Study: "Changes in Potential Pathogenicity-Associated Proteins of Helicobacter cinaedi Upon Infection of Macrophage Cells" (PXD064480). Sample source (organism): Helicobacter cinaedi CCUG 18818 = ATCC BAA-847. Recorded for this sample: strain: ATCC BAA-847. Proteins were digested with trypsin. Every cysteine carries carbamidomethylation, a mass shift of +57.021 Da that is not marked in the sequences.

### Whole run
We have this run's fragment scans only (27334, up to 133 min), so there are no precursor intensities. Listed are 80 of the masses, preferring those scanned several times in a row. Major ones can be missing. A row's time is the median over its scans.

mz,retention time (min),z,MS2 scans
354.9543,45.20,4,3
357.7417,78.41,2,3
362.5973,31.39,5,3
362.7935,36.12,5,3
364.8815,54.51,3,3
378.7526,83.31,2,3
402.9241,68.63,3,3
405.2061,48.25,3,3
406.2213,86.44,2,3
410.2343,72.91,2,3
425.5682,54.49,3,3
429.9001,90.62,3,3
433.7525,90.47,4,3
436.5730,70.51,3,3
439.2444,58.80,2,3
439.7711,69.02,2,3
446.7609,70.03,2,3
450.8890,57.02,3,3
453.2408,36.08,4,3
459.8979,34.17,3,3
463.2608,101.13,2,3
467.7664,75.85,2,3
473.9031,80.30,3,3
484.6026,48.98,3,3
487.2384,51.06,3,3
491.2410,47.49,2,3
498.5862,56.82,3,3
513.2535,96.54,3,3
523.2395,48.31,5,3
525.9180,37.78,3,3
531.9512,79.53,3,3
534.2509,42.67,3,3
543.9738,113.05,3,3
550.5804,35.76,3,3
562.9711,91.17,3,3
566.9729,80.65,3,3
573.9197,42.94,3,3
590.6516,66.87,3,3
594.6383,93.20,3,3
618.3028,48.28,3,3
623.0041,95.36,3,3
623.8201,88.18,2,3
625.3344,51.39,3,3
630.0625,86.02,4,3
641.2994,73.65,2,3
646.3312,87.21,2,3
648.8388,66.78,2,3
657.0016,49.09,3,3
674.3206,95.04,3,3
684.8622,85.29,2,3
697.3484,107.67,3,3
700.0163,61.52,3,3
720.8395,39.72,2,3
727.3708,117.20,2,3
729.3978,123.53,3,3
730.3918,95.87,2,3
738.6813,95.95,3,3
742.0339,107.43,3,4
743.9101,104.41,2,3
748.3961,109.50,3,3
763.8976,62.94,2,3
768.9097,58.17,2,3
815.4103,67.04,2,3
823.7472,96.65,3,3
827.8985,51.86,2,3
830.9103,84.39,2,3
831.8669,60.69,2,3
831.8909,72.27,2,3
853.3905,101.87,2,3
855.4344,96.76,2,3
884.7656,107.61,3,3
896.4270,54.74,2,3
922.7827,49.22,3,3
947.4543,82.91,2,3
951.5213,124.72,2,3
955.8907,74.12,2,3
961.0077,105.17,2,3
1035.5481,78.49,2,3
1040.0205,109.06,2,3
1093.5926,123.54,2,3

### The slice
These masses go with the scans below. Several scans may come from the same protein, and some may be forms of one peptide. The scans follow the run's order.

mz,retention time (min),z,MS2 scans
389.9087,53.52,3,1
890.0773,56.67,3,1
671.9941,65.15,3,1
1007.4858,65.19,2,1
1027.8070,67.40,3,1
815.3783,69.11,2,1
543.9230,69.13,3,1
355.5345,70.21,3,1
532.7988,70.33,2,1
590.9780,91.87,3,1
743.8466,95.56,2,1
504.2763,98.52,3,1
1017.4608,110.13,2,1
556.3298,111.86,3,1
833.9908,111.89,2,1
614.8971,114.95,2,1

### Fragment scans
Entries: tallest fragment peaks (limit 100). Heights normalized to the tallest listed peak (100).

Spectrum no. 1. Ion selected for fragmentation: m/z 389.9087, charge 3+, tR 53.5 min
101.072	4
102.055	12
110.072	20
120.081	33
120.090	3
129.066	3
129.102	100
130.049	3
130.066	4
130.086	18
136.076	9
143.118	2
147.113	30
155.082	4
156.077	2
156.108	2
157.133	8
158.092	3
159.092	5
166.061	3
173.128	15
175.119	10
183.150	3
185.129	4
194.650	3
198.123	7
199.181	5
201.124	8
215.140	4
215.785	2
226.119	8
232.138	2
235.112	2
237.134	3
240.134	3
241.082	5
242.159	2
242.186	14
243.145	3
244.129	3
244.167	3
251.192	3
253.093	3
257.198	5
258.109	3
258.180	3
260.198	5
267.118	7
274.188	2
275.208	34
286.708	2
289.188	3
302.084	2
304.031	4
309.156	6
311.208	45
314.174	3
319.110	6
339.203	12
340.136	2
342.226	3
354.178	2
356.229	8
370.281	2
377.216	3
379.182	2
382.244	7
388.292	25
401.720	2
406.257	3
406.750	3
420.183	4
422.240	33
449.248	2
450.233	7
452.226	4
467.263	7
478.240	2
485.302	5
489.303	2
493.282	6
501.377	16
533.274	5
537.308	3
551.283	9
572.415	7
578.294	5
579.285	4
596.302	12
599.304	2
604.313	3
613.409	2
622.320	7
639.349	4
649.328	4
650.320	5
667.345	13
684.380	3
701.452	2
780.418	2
Annotation: nothing assigned
Likeliest peptide: no peptide assigned

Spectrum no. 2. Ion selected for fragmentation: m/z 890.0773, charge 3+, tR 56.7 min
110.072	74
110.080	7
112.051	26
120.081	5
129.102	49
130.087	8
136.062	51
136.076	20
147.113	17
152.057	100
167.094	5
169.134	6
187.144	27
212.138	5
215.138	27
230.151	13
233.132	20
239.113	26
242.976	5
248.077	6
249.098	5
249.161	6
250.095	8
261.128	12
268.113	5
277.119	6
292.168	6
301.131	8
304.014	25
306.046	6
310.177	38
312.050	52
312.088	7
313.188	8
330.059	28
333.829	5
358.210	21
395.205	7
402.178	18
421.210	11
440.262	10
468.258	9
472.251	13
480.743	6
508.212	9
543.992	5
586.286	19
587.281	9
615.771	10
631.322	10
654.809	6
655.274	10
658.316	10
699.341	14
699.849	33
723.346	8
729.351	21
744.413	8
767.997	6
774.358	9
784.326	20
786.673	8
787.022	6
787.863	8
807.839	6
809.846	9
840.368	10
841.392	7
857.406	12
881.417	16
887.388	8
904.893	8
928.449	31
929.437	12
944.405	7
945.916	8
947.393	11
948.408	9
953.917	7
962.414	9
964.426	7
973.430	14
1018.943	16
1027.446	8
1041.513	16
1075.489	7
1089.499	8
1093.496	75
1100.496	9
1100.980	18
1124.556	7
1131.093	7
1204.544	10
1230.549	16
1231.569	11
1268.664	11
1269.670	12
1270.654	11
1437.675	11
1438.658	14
Annotation: nothing assigned
Likeliest peptide: no confident match

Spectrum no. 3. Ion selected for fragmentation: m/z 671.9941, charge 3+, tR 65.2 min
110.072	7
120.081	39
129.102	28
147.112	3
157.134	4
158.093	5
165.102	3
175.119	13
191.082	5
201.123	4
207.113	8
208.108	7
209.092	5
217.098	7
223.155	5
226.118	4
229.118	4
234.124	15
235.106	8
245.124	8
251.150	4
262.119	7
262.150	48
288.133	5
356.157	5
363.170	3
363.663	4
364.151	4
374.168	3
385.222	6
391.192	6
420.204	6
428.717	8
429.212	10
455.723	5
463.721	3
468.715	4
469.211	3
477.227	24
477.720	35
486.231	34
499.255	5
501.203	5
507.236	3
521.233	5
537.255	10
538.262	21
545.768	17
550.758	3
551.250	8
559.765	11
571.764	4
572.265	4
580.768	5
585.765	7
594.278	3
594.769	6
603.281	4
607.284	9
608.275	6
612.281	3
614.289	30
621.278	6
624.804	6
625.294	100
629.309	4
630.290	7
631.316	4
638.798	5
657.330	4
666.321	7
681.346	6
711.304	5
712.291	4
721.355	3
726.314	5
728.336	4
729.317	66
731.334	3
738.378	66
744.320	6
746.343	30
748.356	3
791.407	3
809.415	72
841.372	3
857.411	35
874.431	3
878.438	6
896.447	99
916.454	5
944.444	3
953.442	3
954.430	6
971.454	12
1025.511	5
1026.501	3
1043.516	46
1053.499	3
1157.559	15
Annotation: {"175.119": "y1 +R", "262.150": "y2 +S", "391.192": "y3 +E", "538.262": "y4 +F", "625.294": "y5 +S", "738.378": "y6 +I", "809.415": "y7 +A", "896.447": "y8 +S", "1043.516": "y9 +F", "1157.559": "y10 +N", "229.118": "b2 +ID", "385.222": "b3 +R", "614.289": "b5 +ND", "729.317": "b6 +D", "857.411": "b7 +K", "429.212": "b7++", "971.454": "b8 +N", "486.231": "b8++", "559.765": "b9++ +F", "603.281": "b10++ +S", "638.798": "b11++ +A", "158.093": "y1-NH3", "245.124": "y2-NH3", "374.168": "y3-NH3", "521.233": "y4-NH3", "607.284": "y5-H2O", "721.355": "y6-NH3", "791.407": "y7-H2O", "878.438": "y8-H2O", "1025.511": "y9-H2O", "711.304": "b6-H2O", "712.291": "b6-NH3", "356.157": "b6-H2O++", "420.204": "b7-H2O++", "953.442": "b8-H2O", "954.430": "b8-NH3", "477.227": "b8-H2O++", "477.720": "b8-NH3++", "550.758": "b9-H2O++", "551.250": "b9-NH3++", "594.278": "b10-H2O++", "594.769": "b10-NH3++", "630.290": "b11-NH3++", "201.123": "a2", "666.321": "precursor-NH3+++", "207.113": "FS-CO internal", "217.098": "FS-H2O internal", "234.124": "NF-CO internal", "235.106": "FS internal", "262.119": "NF internal", "364.151": "SFE internal", "501.203": "DRND internal", "120.081": "Imm-F"}
Likeliest peptide: IDRNDDKNFSAISFESR
P(correct): 99%
Alternative assignments: nothing close
Source protein: NADH dehydrogenase, C subunit (nuoC, A0ABN0BAJ4)

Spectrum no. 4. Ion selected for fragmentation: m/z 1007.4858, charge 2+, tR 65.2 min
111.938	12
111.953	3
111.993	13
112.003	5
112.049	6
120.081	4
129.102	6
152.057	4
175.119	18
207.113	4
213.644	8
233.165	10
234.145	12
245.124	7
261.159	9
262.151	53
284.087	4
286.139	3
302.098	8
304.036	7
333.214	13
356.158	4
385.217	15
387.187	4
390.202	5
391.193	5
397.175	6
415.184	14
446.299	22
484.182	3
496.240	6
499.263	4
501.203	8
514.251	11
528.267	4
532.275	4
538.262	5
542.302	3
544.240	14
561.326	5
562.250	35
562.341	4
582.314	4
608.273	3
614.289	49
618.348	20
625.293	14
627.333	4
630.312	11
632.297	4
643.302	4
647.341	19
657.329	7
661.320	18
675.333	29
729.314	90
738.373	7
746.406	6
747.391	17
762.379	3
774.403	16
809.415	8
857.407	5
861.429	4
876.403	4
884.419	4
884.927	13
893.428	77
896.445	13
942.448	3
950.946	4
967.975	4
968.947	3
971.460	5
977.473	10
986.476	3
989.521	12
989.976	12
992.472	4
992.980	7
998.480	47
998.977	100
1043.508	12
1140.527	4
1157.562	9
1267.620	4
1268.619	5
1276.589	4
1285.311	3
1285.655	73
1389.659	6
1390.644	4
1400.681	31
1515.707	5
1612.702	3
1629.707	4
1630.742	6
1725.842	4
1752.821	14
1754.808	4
The same neutral mass as scan 3, at another charge and at about the same time. Shared peaks include scan 3's y3, y4, y5, y6, y7, y8, y9 and y10.
Annotation: {"175.119": "y1 +R", "262.151": "y2 +S", "391.193": "y3 +E", "538.262": "y4 +F", "625.293": "y5 +S", "738.373": "y6 +I", "809.415": "y7 +A", "896.445": "y8 +S", "1043.508": "y9 +F", "1157.562": "y10 +N", "1285.655": "y11 +K", "1400.681": "y12 +D", "1515.707": "y13 +D", "893.428": "y15++ +RN", "950.946": "y16++ +D", "385.217": "b3 +IDR", "499.263": "b4 +N", "614.289": "b5 +D", "729.314": "b6 +D", "857.407": "b7 +K", "971.460": "b8 +N", "1276.589": "b11 +FSA", "1752.821": "b15", "245.124": "y2-NH3", "608.273": "y5-NH3", "1140.527": "y10-NH3", "1268.619": "y11-NH3", "884.419": "y15-H2O++", "998.480": "precursor-H2O++", "998.977": "precursor-NH3++", "501.203": "DRND internal", "120.081": "Imm-F"}
Likeliest peptide: IDRNDDKNFSAISFESR
P(correct): 99%
Alternative assignments: nothing close
Source protein: NADH dehydrogenase, C subunit (nuoC, A0ABN0BAJ4)

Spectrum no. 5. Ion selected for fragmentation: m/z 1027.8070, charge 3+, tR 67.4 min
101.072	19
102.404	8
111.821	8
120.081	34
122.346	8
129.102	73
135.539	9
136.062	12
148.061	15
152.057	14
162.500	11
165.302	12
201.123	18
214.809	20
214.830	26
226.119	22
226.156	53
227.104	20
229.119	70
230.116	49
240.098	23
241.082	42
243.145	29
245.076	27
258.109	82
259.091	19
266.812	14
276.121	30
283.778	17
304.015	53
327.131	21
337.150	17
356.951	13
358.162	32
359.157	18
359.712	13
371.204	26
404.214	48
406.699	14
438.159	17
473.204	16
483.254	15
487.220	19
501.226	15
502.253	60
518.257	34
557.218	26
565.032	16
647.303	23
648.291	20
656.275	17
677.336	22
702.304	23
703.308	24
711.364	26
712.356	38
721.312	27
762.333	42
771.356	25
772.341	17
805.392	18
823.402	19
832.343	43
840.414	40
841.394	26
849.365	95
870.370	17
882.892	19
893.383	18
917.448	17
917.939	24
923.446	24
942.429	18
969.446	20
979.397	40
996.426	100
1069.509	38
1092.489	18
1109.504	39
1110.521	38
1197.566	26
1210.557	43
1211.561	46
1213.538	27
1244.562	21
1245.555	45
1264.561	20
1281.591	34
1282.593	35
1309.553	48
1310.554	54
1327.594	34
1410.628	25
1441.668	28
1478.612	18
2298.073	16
Annotation: {"148.061": "y1 +E", "276.121": "y2 +Q", "404.214": "y3 +K", "518.257": "y4 +N", "647.303": "y5 +E", "762.333": "y6 +D", "849.365": "y7 +S", "996.426": "y8 +F", "1109.504": "y9 +L", "1210.557": "y10 +T", "1281.591": "y11 +A", "1410.628": "y12 +E", "229.119": "b2 +ID", "358.162": "b3 +E", "711.364": "b6 +PKQ", "840.414": "b7 +E", "1069.509": "b9 +TQ", "1197.566": "b10 +Q", "771.356": "b13++ +ENT", "258.109": "y2-H2O", "259.091": "y2-NH3", "501.226": "y4-NH3", "832.343": "y7-NH3", "979.397": "y8-NH3", "1092.489": "y9-NH3", "1264.561": "y11-NH3", "923.446": "b8-H2O", "201.123": "a2", "359.157": "QET internal", "371.204": "NKQ internal", "483.254": "EPKQ internal", "101.072": "Imm-Q", "120.081": "Imm-F", "1211.561": "y10 isotope", "1282.593": "y11 isotope"}
Likeliest peptide: IDEPKQETQQENTQEATLFSDENKQE picked at isotope +2
P(correct): 99%
Alternative assignments: nothing close
Source protein: ParB-like protein (HCBAA847_1390, A0AAI8MN72)

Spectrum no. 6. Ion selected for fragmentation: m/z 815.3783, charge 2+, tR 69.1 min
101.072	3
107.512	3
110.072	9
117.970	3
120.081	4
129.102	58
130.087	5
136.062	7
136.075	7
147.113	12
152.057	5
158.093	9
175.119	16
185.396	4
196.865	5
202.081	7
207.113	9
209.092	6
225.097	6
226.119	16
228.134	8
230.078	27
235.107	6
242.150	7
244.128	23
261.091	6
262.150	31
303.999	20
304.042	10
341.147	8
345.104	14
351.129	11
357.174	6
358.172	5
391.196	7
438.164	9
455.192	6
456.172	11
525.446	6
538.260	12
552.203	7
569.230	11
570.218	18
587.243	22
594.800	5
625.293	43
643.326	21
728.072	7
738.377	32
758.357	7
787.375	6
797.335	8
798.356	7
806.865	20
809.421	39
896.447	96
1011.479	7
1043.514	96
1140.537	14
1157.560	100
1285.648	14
Against scan 4, this peptide measures about 384.22 Da lighter. Recurring here: scan 4's y4, y5, y6, y7, y8, y9, y10 and y11. Moved by the same mass: scan 4's b5 to 230.078 (b2 here), b6 to 345.104 (b3 here), b8 to 587.243 (b5 here).
Annotation: {"175.119": "y1 +R", "262.150": "y2 +S", "391.196": "y3 +E", "538.260": "y4 +F", "625.293": "y5 +S", "738.377": "y6 +I", "809.421": "y7 +A", "896.447": "y8 +S", "1043.514": "y9 +F", "1157.560": "y10 +N", "1285.648": "y11 +K", "643.326": "y11++", "758.357": "y13++ +DD", "230.078": "b2 +ND", "345.104": "b3 +D", "587.243": "b5 +KN", "158.093": "y1-NH3", "1140.537": "y10-NH3", "455.192": "b4-H2O", "456.172": "b4-NH3", "569.230": "b5-H2O", "570.218": "b5-NH3", "202.081": "a2", "806.865": "precursor-NH3++", "207.113": "FS-CO internal", "235.107": "FS internal", "244.128": "DK internal", "358.172": "DKN internal", "120.081": "Imm-F"}
Likeliest peptide: NDDKNFSAISFESR
P(correct): 99%
Alternative assignments: nothing close
Source protein: NADH dehydrogenase, C subunit (nuoC, A0ABN0BAJ4)

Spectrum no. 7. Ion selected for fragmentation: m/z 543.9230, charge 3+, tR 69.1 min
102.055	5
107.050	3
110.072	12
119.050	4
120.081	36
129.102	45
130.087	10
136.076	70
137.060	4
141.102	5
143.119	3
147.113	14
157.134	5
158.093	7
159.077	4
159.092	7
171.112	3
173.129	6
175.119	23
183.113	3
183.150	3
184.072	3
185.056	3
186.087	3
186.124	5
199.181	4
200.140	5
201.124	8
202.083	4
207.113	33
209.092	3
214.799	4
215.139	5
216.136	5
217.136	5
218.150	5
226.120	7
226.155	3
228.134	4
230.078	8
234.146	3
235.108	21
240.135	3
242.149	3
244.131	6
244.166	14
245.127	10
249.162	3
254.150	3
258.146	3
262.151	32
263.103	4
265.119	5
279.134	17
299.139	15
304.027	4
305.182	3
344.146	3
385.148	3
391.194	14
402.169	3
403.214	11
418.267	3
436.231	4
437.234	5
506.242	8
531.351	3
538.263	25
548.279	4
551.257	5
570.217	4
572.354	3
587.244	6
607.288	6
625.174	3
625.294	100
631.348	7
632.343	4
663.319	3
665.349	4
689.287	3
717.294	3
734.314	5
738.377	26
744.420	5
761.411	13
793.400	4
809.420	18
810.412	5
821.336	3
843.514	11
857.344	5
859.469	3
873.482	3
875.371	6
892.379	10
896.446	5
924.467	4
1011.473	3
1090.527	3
Same neutral mass as scan 6, in a different charge state and at about the same time. The peaks in common include scan 6's y1, y2, y3, y4, y5, y6, y7 and y8.
Annotation: {"175.119": "y1 +R", "262.151": "y2 +S", "391.194": "y3 +E", "538.263": "y4 +F", "625.294": "y5 +S", "738.377": "y6 +I", "809.420": "y7 +A", "896.446": "y8 +S", "230.078": "b2 +ND", "587.244": "b5 +DKN", "734.314": "b6 +F", "821.336": "b7 +S", "892.379": "b8 +A", "158.093": "y1-NH3", "245.127": "y2-NH3", "607.288": "y5-H2O", "570.217": "b5-NH3", "717.294": "b6-NH3", "402.169": "b7-H2O++", "202.083": "a2", "102.055": "Imm-E", "120.081": "Imm-F"}
Likeliest peptide: NDDKNFSAISFESR
P(correct): 99%
Alternative assignments: nothing close
Source protein: NADH dehydrogenase, C subunit (nuoC, A0ABN0BAJ4)

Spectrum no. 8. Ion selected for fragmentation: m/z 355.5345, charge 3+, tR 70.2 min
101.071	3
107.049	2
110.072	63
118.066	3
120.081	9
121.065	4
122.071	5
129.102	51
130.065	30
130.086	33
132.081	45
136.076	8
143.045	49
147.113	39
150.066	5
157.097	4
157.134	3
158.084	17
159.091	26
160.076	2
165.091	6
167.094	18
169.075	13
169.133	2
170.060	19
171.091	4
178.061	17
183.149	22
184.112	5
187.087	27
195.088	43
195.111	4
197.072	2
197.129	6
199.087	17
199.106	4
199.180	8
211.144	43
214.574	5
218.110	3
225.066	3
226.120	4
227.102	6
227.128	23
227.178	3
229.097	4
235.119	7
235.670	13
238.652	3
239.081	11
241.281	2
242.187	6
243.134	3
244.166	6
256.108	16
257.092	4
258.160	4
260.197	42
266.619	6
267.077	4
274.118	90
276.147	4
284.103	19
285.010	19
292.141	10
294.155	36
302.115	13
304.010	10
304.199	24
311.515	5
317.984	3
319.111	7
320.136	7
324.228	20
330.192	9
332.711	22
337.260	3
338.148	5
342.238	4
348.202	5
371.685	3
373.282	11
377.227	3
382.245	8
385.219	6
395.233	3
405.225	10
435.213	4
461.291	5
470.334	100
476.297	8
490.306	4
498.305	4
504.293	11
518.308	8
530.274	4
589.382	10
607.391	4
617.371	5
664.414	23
Annotation: {"147.113": "y1 +K", "260.197": "y2 +L", "373.282": "y3 +L", "470.334": "y4 +P", "235.670": "y4++", "607.391": "y5 +H", "304.199": "y5++", "664.414": "y6 +G", "332.711": "y6++", "382.245": "y7++ +V", "302.115": "b2 +DW", "129.102": "y1-H2O", "130.086": "y1-NH3", "242.187": "y2-H2O", "284.103": "b2-H2O", "274.118": "a2", "292.141": "GHP internal", "294.155": "VGH internal", "324.228": "PLL internal", "348.202": "HPL internal", "405.225": "GHPL internal", "110.072": "Imm-H", "159.091": "Imm-W"}
Likeliest peptide: DWVGHPLLK
P(correct): 99%
Alternative assignments: nothing close
Source protein: NADH dehydrogenase, C subunit (nuoC, A0ABN0BAJ4)

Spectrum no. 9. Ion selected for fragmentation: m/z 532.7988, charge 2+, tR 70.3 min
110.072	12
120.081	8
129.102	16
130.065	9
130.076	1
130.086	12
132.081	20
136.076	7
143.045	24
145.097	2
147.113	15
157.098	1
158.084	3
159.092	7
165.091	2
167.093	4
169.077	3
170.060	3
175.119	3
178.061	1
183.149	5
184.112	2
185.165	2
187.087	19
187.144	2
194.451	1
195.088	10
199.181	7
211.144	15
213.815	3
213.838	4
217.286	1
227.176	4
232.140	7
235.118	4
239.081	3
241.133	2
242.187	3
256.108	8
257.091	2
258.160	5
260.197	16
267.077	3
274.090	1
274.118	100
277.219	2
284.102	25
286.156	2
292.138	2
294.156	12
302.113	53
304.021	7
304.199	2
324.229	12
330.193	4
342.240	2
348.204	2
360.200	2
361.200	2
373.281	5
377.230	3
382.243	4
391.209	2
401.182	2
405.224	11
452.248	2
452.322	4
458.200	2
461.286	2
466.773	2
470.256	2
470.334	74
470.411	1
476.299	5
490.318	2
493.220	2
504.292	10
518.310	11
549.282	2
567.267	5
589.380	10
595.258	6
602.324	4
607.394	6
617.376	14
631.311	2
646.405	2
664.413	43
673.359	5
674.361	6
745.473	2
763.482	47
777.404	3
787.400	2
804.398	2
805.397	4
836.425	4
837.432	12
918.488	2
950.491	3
Same neutral mass as scan 8, in a different charge state and at about the same time. Shared peaks include scan 8's y1, y2, y3, y4, y5, y5++, y6 and y7++.
Annotation: {"147.113": "y1 +K", "260.197": "y2 +L", "373.281": "y3 +L", "470.334": "y4 +P", "607.394": "y5 +H", "304.199": "y5++", "664.413": "y6 +G", "763.482": "y7 +V", "382.243": "y7++", "302.113": "b2 +DW", "401.182": "b3 +V", "458.200": "b4 +G", "595.258": "b5 +H", "805.397": "b7 +PL", "918.488": "b8 +L", "129.102": "y1-H2O", "130.086": "y1-NH3", "242.187": "y2-H2O", "452.322": "y4-H2O", "466.773": "y8-NH3++", "284.102": "b2-H2O", "274.118": "a2", "567.267": "a5", "777.404": "a7", "157.098": "VG internal", "167.093": "GH-CO internal", "183.149": "PL-CO internal", "195.088": "GH internal", "199.181": "LL-CO internal", "211.144": "PL internal", "227.176": "LL internal", "235.118": "HP internal", "258.160": "WV-CO internal", "286.156": "WV internal", "292.138": "GHP internal", "294.156": "VGH internal", "324.229": "PLL internal", "348.204": "HPL internal", "391.209": "VGHP internal", "405.224": "GHPL internal", "461.286": "HPLL internal", "110.072": "Imm-H", "159.092": "Imm-W"}
Likeliest peptide: DWVGHPLLK
P(correct): 99%
Alternative assignments: nothing close
Source protein: NADH dehydrogenase, C subunit (nuoC, A0ABN0BAJ4)

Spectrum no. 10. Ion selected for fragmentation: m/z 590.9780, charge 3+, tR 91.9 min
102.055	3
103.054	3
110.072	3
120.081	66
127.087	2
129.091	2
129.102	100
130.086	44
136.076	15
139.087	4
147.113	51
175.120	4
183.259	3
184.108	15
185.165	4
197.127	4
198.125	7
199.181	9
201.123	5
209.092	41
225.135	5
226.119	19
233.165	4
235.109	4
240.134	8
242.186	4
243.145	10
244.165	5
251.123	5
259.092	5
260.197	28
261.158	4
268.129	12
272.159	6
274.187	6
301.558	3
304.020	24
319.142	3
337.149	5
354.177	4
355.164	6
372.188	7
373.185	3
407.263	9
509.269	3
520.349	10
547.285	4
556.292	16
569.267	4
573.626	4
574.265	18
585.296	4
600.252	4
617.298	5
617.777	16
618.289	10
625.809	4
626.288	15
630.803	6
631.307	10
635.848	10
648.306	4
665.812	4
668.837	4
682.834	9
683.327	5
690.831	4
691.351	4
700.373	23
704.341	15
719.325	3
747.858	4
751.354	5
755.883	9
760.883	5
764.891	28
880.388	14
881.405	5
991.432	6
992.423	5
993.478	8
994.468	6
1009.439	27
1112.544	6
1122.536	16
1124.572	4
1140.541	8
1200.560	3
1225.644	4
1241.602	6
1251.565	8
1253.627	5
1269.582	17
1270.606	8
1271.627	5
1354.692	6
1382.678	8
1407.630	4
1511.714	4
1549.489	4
Annotation: {"147.113": "y1 +K", "260.197": "y2 +L", "407.263": "y3 +F", "520.349": "y4 +I", "635.848": "y10++", "700.373": "y11++ +E", "764.891": "y12++ +E", "243.145": "b2 +NK", "372.188": "b3 +E", "251.123": "b4++ +E", "648.306": "b5 +F", "719.325": "b6 +A", "1251.565": "b10", "626.288": "b10++", "682.834": "b11++ +I", "1511.714": "b12 +F", "129.102": "y1-H2O", "130.086": "y1-NH3", "242.186": "y2-H2O", "755.883": "y12-H2O++", "225.135": "b2-H2O", "226.119": "b2-NH3", "354.177": "b3-H2O", "355.164": "b3-NH3", "617.298": "b10-H2O++", "617.777": "b10-NH3++", "747.858": "b12-NH3++", "585.296": "precursor-NH3+++", "102.055": "Imm-E", "120.081": "Imm-F"}
Likeliest peptide: NKEEFANRFDIFLK
P(correct): 99%
Alternative assignments: nothing close
Source protein: ParB-like protein (HCBAA847_1390, A0AAI8MN72)

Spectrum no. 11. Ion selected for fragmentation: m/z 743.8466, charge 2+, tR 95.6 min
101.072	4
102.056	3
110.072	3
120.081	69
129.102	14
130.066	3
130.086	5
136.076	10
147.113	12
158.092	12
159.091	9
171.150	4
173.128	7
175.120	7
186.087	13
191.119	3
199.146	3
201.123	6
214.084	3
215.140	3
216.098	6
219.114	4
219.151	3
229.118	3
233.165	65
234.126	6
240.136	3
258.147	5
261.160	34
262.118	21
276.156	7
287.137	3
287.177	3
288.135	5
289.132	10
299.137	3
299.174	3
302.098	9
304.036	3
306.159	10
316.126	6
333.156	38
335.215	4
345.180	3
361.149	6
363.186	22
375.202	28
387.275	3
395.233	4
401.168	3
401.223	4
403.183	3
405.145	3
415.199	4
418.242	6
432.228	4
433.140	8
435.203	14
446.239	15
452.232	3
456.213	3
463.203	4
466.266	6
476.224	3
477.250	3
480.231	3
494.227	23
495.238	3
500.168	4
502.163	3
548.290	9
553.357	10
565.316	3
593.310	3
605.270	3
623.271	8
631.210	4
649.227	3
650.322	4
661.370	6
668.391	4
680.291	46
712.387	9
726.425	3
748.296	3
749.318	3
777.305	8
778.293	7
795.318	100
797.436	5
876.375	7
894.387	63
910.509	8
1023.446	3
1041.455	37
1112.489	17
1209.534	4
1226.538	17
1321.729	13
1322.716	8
Annotation: {"147.113": "y1 +K", "276.156": "y2 +E", "363.186": "y3 +S", "494.227": "y4 +M", "623.271": "y5 +E", "680.291": "y6 +G", "795.318": "y7 +N[+0.9840]", "894.387": "y8 +V", "1041.455": "y9 +F", "1112.489": "y10 +A", "1226.538": "y11 +N", "261.160": "b2 +LF", "375.202": "b3 +N", "446.239": "b4 +A", "593.310": "b5 +F", "129.102": "y1-H2O", "130.086": "y1-NH3", "258.147": "y2-H2O", "345.180": "y3-H2O", "777.305": "y7-H2O", "778.293": "y7-NH3", "876.375": "y8-H2O", "1023.446": "y9-H2O", "233.165": "a2", "418.242": "a4", "565.316": "a5", "158.092": "NA-CO internal", "186.087": "NA internal", "191.119": "AF-CO internal", "219.114": "AF internal", "234.126": "FN-CO internal", "262.118": "FN internal", "302.098": "N[+0.9840]GE internal", "333.156": "FNA internal", "401.168": "VN[+0.9840]GE internal", "405.145": "GEMS internal", "433.140": "N[+0.9840]GEM internal", "102.056": "Imm-E", "120.081": "Imm-F"}
Likeliest peptide: LFNAFVN[+0.9840]GEMSEK
P(correct): 99%
Alternative assignments: nothing close
Source protein: ParB-like protein (HCBAA847_1390, A0AAI8MN72)

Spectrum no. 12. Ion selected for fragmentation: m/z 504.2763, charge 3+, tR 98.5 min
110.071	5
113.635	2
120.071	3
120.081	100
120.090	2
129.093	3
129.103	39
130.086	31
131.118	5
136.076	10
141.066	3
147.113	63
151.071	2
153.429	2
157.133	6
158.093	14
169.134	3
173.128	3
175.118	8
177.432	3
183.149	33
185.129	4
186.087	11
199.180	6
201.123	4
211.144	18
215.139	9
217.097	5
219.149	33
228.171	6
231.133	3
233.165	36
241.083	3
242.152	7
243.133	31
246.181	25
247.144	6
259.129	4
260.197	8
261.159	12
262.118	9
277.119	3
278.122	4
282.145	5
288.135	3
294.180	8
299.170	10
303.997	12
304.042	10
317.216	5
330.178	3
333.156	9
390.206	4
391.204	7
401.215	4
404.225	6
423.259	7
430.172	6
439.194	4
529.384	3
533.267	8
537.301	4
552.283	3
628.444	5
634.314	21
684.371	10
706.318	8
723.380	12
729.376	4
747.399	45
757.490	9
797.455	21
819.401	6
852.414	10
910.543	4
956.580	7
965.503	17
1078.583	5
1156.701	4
Annotation: {"147.113": "y1 +K", "260.197": "y2 +L", "423.259": "y3 +Y", "723.380": "y5 +HY", "852.414": "y6 +E", "965.503": "y7 +L", "1078.583": "y8 +L", "247.144": "b2 +VF", "129.103": "y1-H2O", "130.086": "y1-NH3", "219.149": "a2", "299.170": "NAL internal", "333.156": "FNA internal", "430.172": "EHY internal", "110.071": "Imm-H", "120.081": "Imm-F", "136.076": "Imm-Y"}
Likeliest peptide: VFNALLEHYYLK picked at isotope +1
P(correct): 99%
Alternative assignments: nothing close
Source protein: ParB-like protein (HCBAA847_1390, A0AAI8MN72)

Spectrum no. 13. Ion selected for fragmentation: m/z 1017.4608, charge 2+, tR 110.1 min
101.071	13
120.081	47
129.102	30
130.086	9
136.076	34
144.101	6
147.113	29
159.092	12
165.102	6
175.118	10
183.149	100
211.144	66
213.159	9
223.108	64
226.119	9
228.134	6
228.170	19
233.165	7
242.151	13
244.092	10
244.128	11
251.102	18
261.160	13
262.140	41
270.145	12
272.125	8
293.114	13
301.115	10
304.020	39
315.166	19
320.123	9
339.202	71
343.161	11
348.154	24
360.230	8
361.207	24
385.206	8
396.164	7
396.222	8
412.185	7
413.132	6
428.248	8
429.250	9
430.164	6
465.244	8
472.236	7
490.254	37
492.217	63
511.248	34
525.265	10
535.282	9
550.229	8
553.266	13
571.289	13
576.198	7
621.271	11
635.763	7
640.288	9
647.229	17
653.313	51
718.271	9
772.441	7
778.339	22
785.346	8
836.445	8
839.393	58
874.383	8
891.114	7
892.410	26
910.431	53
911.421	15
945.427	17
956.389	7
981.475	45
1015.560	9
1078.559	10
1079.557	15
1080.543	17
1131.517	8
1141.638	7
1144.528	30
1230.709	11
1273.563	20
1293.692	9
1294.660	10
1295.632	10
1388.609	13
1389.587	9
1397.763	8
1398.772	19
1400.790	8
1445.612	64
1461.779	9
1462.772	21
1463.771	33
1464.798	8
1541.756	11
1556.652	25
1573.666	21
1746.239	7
Annotation: {"147.113": "y1 +K", "262.140": "y2 +D", "361.207": "y3 +V", "490.254": "y4 +E", "653.313": "y5 +Y", "839.393": "y6 +W", "910.431": "y7 +A", "981.475": "y8 +A", "1144.528": "y9 +Y", "1273.563": "y10 +E", "1388.609": "y11 +D", "1445.612": "y12 +G", "1573.666": "y13 +Q", "892.410": "y15++ +PL", "251.102": "b2 +SY", "348.154": "b3 +P", "129.102": "y1-H2O", "130.086": "y1-NH3", "244.128": "y2-H2O", "472.236": "y4-H2O", "1556.652": "y13-NH3", "778.339": "y13-H2O++", "571.289": "b5-H2O", "223.108": "a2", "301.115": "QGD internal", "339.202": "PLQ internal", "396.222": "PLQG internal", "511.248": "PLQGD internal", "550.229": "AWYE internal", "640.288": "PLQGDE internal", "101.071": "Imm-Q", "136.076": "Imm-Y", "159.092": "Imm-W"}
Likeliest peptide: SYPLQGDEYAAWYEVDK
P(correct): 99%
Alternative assignments: nothing close
Source protein: NADH dehydrogenase, C subunit (nuoC, A0ABN0BAJ4)

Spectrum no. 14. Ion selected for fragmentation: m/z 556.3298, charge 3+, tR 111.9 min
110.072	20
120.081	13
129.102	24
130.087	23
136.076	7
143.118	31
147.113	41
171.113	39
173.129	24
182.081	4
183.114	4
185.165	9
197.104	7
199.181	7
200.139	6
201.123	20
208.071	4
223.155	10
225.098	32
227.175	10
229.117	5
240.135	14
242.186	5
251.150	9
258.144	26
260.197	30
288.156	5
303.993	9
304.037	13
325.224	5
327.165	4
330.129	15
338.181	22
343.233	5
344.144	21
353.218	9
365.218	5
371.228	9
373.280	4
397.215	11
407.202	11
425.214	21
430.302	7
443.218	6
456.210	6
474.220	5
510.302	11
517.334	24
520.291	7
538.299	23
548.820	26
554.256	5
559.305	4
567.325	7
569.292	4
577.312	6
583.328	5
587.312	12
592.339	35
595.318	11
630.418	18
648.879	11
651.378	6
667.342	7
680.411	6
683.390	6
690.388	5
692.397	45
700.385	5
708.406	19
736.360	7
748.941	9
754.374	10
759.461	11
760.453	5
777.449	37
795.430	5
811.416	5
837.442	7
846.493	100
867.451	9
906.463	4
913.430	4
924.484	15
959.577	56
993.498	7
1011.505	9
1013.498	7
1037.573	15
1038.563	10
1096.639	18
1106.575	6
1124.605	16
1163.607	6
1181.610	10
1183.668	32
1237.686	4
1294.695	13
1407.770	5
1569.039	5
Annotation: {"147.113": "y1 +K", "260.197": "y2 +I", "373.280": "y3 +L", "430.302": "y4 +G", "517.334": "y5 +S", "630.418": "y6 +I", "759.461": "y7 +E", "846.493": "y8 +S", "959.577": "y9 +I", "1096.639": "y10 +H", "548.820": "y10++", "1183.668": "y11 +S", "592.339": "y11++", "648.879": "y12++ +I", "692.397": "y13++ +S", "748.941": "y14++ +I", "777.449": "y15++ +G", "171.113": "b2 +LG", "371.228": "b4 +IS", "708.406": "b7 +ISH", "1237.686": "b12", "1294.695": "b13 +G", "129.102": "y1-H2O", "130.087": "y1-NH3", "242.186": "y2-H2O", "583.328": "y11-H2O++", "683.390": "y13-H2O++", "353.218": "b4-H2O", "690.388": "b7-H2O", "143.118": "a2", "343.233": "a4", "680.411": "a7", "173.129": "IS-CO internal", "183.114": "IS-H2O internal", "197.104": "SH-CO internal", "199.181": "LI-CO internal", "201.123": "IS internal", "223.155": "HI-CO internal", "225.098": "SH internal", "227.175": "LI internal", "240.135": "GIS-H2O internal", "251.150": "HI internal", "258.144": "GIS internal", "288.156": "SIS internal", "338.181": "ISH internal", "425.214": "SISH internal", "110.072": "Imm-H"}
Likeliest peptide: LGISISHISEISGLIK
P(correct): 99%
Alternative assignments: nothing close
Source protein: ParB-like protein (HCBAA847_1390, A0AAI8MN72)

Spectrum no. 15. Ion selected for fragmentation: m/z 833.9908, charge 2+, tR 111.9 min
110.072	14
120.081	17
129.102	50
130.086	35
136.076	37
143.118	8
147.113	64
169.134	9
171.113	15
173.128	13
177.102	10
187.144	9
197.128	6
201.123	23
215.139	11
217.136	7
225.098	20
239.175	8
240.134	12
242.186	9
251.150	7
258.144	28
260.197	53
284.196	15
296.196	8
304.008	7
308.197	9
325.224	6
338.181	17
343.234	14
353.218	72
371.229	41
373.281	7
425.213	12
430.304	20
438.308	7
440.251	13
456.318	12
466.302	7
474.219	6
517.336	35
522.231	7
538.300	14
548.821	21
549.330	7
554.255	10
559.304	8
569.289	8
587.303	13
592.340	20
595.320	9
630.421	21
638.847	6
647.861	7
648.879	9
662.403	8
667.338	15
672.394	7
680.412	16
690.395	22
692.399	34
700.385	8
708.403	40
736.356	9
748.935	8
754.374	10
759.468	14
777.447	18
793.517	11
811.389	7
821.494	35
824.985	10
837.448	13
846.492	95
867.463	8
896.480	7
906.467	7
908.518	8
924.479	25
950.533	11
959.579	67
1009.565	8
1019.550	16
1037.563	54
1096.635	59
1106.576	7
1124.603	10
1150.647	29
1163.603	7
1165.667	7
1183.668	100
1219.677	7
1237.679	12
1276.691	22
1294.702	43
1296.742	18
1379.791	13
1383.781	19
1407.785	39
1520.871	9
The same neutral mass as scan 14, in a different charge state and at about the same time. Recurring here: that scan's y10, y10++, y11, y11++, y12++, y13++, y14++ and y15++.
Annotation: {"147.113": "y1 +K", "260.197": "y2 +I", "373.281": "y3 +L", "430.304": "y4 +G", "517.336": "y5 +S", "630.421": "y6 +I", "759.468": "y7 +E", "846.492": "y8 +S", "959.579": "y9 +I", "1096.635": "y10 +H", "548.821": "y10++", "1183.668": "y11 +S", "592.340": "y11++", "1296.742": "y12 +I", "648.879": "y12++", "1383.781": "y13 +S", "692.399": "y13++", "748.935": "y14++ +I", "777.447": "y15++ +G", "171.113": "b2 +LG", "284.196": "b3 +I", "371.229": "b4 +S", "708.403": "b7 +ISH", "821.494": "b8 +I", "908.518": "b9 +S", "1037.563": "b10 +E", "1150.647": "b11 +I", "1237.679": "b12 +S", "1294.702": "b13 +G", "1407.785": "b14 +L", "1520.871": "b15 +I", "129.102": "y1-H2O", "130.086": "y1-NH3", "242.186": "y2-H2O", "1165.667": "y11-H2O", "353.218": "b4-H2O", "466.302": "b5-H2O", "690.395": "b7-H2O", "1019.550": "b10-H2O", "1219.677": "b12-H2O", "1276.691": "b13-H2O", "638.847": "b13-H2O++", "143.118": "a2", "343.234": "a4", "680.412": "a7", "1009.565": "a10", "1379.791": "a14", "824.985": "precursor-H2O++", "173.128": "IS-CO internal", "201.123": "IS internal", "225.098": "SH internal", "240.134": "GIS-H2O internal", "251.150": "HI internal", "258.144": "GIS internal", "338.181": "ISH internal", "425.213": "SISH internal", "110.072": "Imm-H"}
Likeliest peptide: LGISISHISEISGLIK
P(correct): 99%
Alternative assignments: nothing close
Source protein: ParB-like protein (HCBAA847_1390, A0AAI8MN72)

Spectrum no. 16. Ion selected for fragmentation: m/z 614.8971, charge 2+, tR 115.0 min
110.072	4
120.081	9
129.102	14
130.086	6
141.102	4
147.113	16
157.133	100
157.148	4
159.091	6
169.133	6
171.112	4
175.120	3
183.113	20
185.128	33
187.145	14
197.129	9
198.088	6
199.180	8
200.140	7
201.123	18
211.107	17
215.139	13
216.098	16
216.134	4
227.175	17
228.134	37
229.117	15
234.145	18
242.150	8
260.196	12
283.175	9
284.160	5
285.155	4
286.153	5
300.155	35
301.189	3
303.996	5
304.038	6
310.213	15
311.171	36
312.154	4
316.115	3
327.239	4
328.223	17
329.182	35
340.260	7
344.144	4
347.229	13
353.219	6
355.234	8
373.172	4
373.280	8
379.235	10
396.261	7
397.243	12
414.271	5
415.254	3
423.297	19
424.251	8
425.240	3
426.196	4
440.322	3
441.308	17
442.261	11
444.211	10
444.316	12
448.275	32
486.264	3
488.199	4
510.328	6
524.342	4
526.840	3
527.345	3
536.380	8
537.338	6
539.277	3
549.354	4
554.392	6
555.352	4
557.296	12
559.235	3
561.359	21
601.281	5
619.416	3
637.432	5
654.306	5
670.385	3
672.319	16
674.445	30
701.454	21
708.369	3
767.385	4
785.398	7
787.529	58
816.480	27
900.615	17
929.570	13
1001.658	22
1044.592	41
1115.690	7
Annotation: {"147.113": "y1 +K", "234.145": "y2 +S", "347.229": "y3 +L", "448.275": "y4 +T", "561.359": "y5 +I", "674.445": "y6 +L", "787.529": "y7 +L", "900.615": "y8 +I", "1001.658": "y9 +T", "1115.690": "y10 +N", "228.134": "b2 +LN", "329.182": "b3 +T", "442.261": "b4 +I", "555.352": "b5 +L", "129.102": "y1-H2O", "130.086": "y1-NH3", "216.134": "y2-H2O", "549.354": "y10-H2O++", "211.107": "b2-NH3", "311.171": "b3-H2O", "312.154": "b3-NH3", "424.251": "b4-H2O", "425.240": "b4-NH3", "537.338": "b5-H2O", "200.140": "a2", "301.189": "a3", "414.271": "a4", "310.213": "TIL-H2O internal", "328.223": "TIL internal", "340.260": "ILL internal", "415.254": "ITLS internal", "441.308": "TILL internal"}
Likeliest peptide: LNTILLITLSK
P(correct): 99%
Alternative assignments: nothing close
Source protein: ParB-like protein (HCBAA847_1390, A0AAI8MN72)

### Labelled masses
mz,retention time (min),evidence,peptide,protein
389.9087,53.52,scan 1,unlabelled,-
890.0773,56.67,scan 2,unlabelled,-
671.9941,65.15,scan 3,IDRNDDKNFSAISFESR,nuoC
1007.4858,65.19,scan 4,IDRNDDKNFSAISFESR,nuoC
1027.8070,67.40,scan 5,IDEPKQETQQENTQEATLFSDENKQE picked at isotope +2,ParB-like protein (A0AAI8MN72)
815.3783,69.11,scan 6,NDDKNFSAISFESR,nuoC
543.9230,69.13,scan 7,NDDKNFSAISFESR,nuoC
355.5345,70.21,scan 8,DWVGHPLLK,nuoC
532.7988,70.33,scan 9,DWVGHPLLK,nuoC
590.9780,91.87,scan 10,NKEEFANRFDIFLK,ParB-like protein (A0AAI8MN72)
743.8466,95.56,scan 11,LFNAFVN[+0.9840]GEMSEK,ParB-like protein (A0AAI8MN72)
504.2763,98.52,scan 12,VFNALLEHYYLK picked at isotope +1,ParB-like protein (A0AAI8MN72)
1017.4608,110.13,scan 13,SYPLQGDEYAAWYEVDK,nuoC
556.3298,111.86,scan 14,LGISISHISEISGLIK,ParB-like protein (A0AAI8MN72)
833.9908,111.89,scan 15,LGISISHISEISGLIK,ParB-like protein (A0AAI8MN72)
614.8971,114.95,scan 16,LNTILLITLSK,ParB-like protein (A0AAI8MN72)

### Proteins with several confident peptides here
- Scans 3, 4, 6, 7, 8, 9 and 13: 4 peptides of NADH dehydrogenase, C subunit (nuoC, A0ABN0BAJ4). These scans cover residues 235-260 and 280-296 of its 319 residues.
- Scans 5, 10, 11, 12, 14, 15 and 16: 6 peptides of ParB-like protein (HCBAA847_1390, A0AAI8MN72). These scans cover residues 230-241, 247-262, 279-289, 298-310, 349-362 and 380-405 of its 405 residues.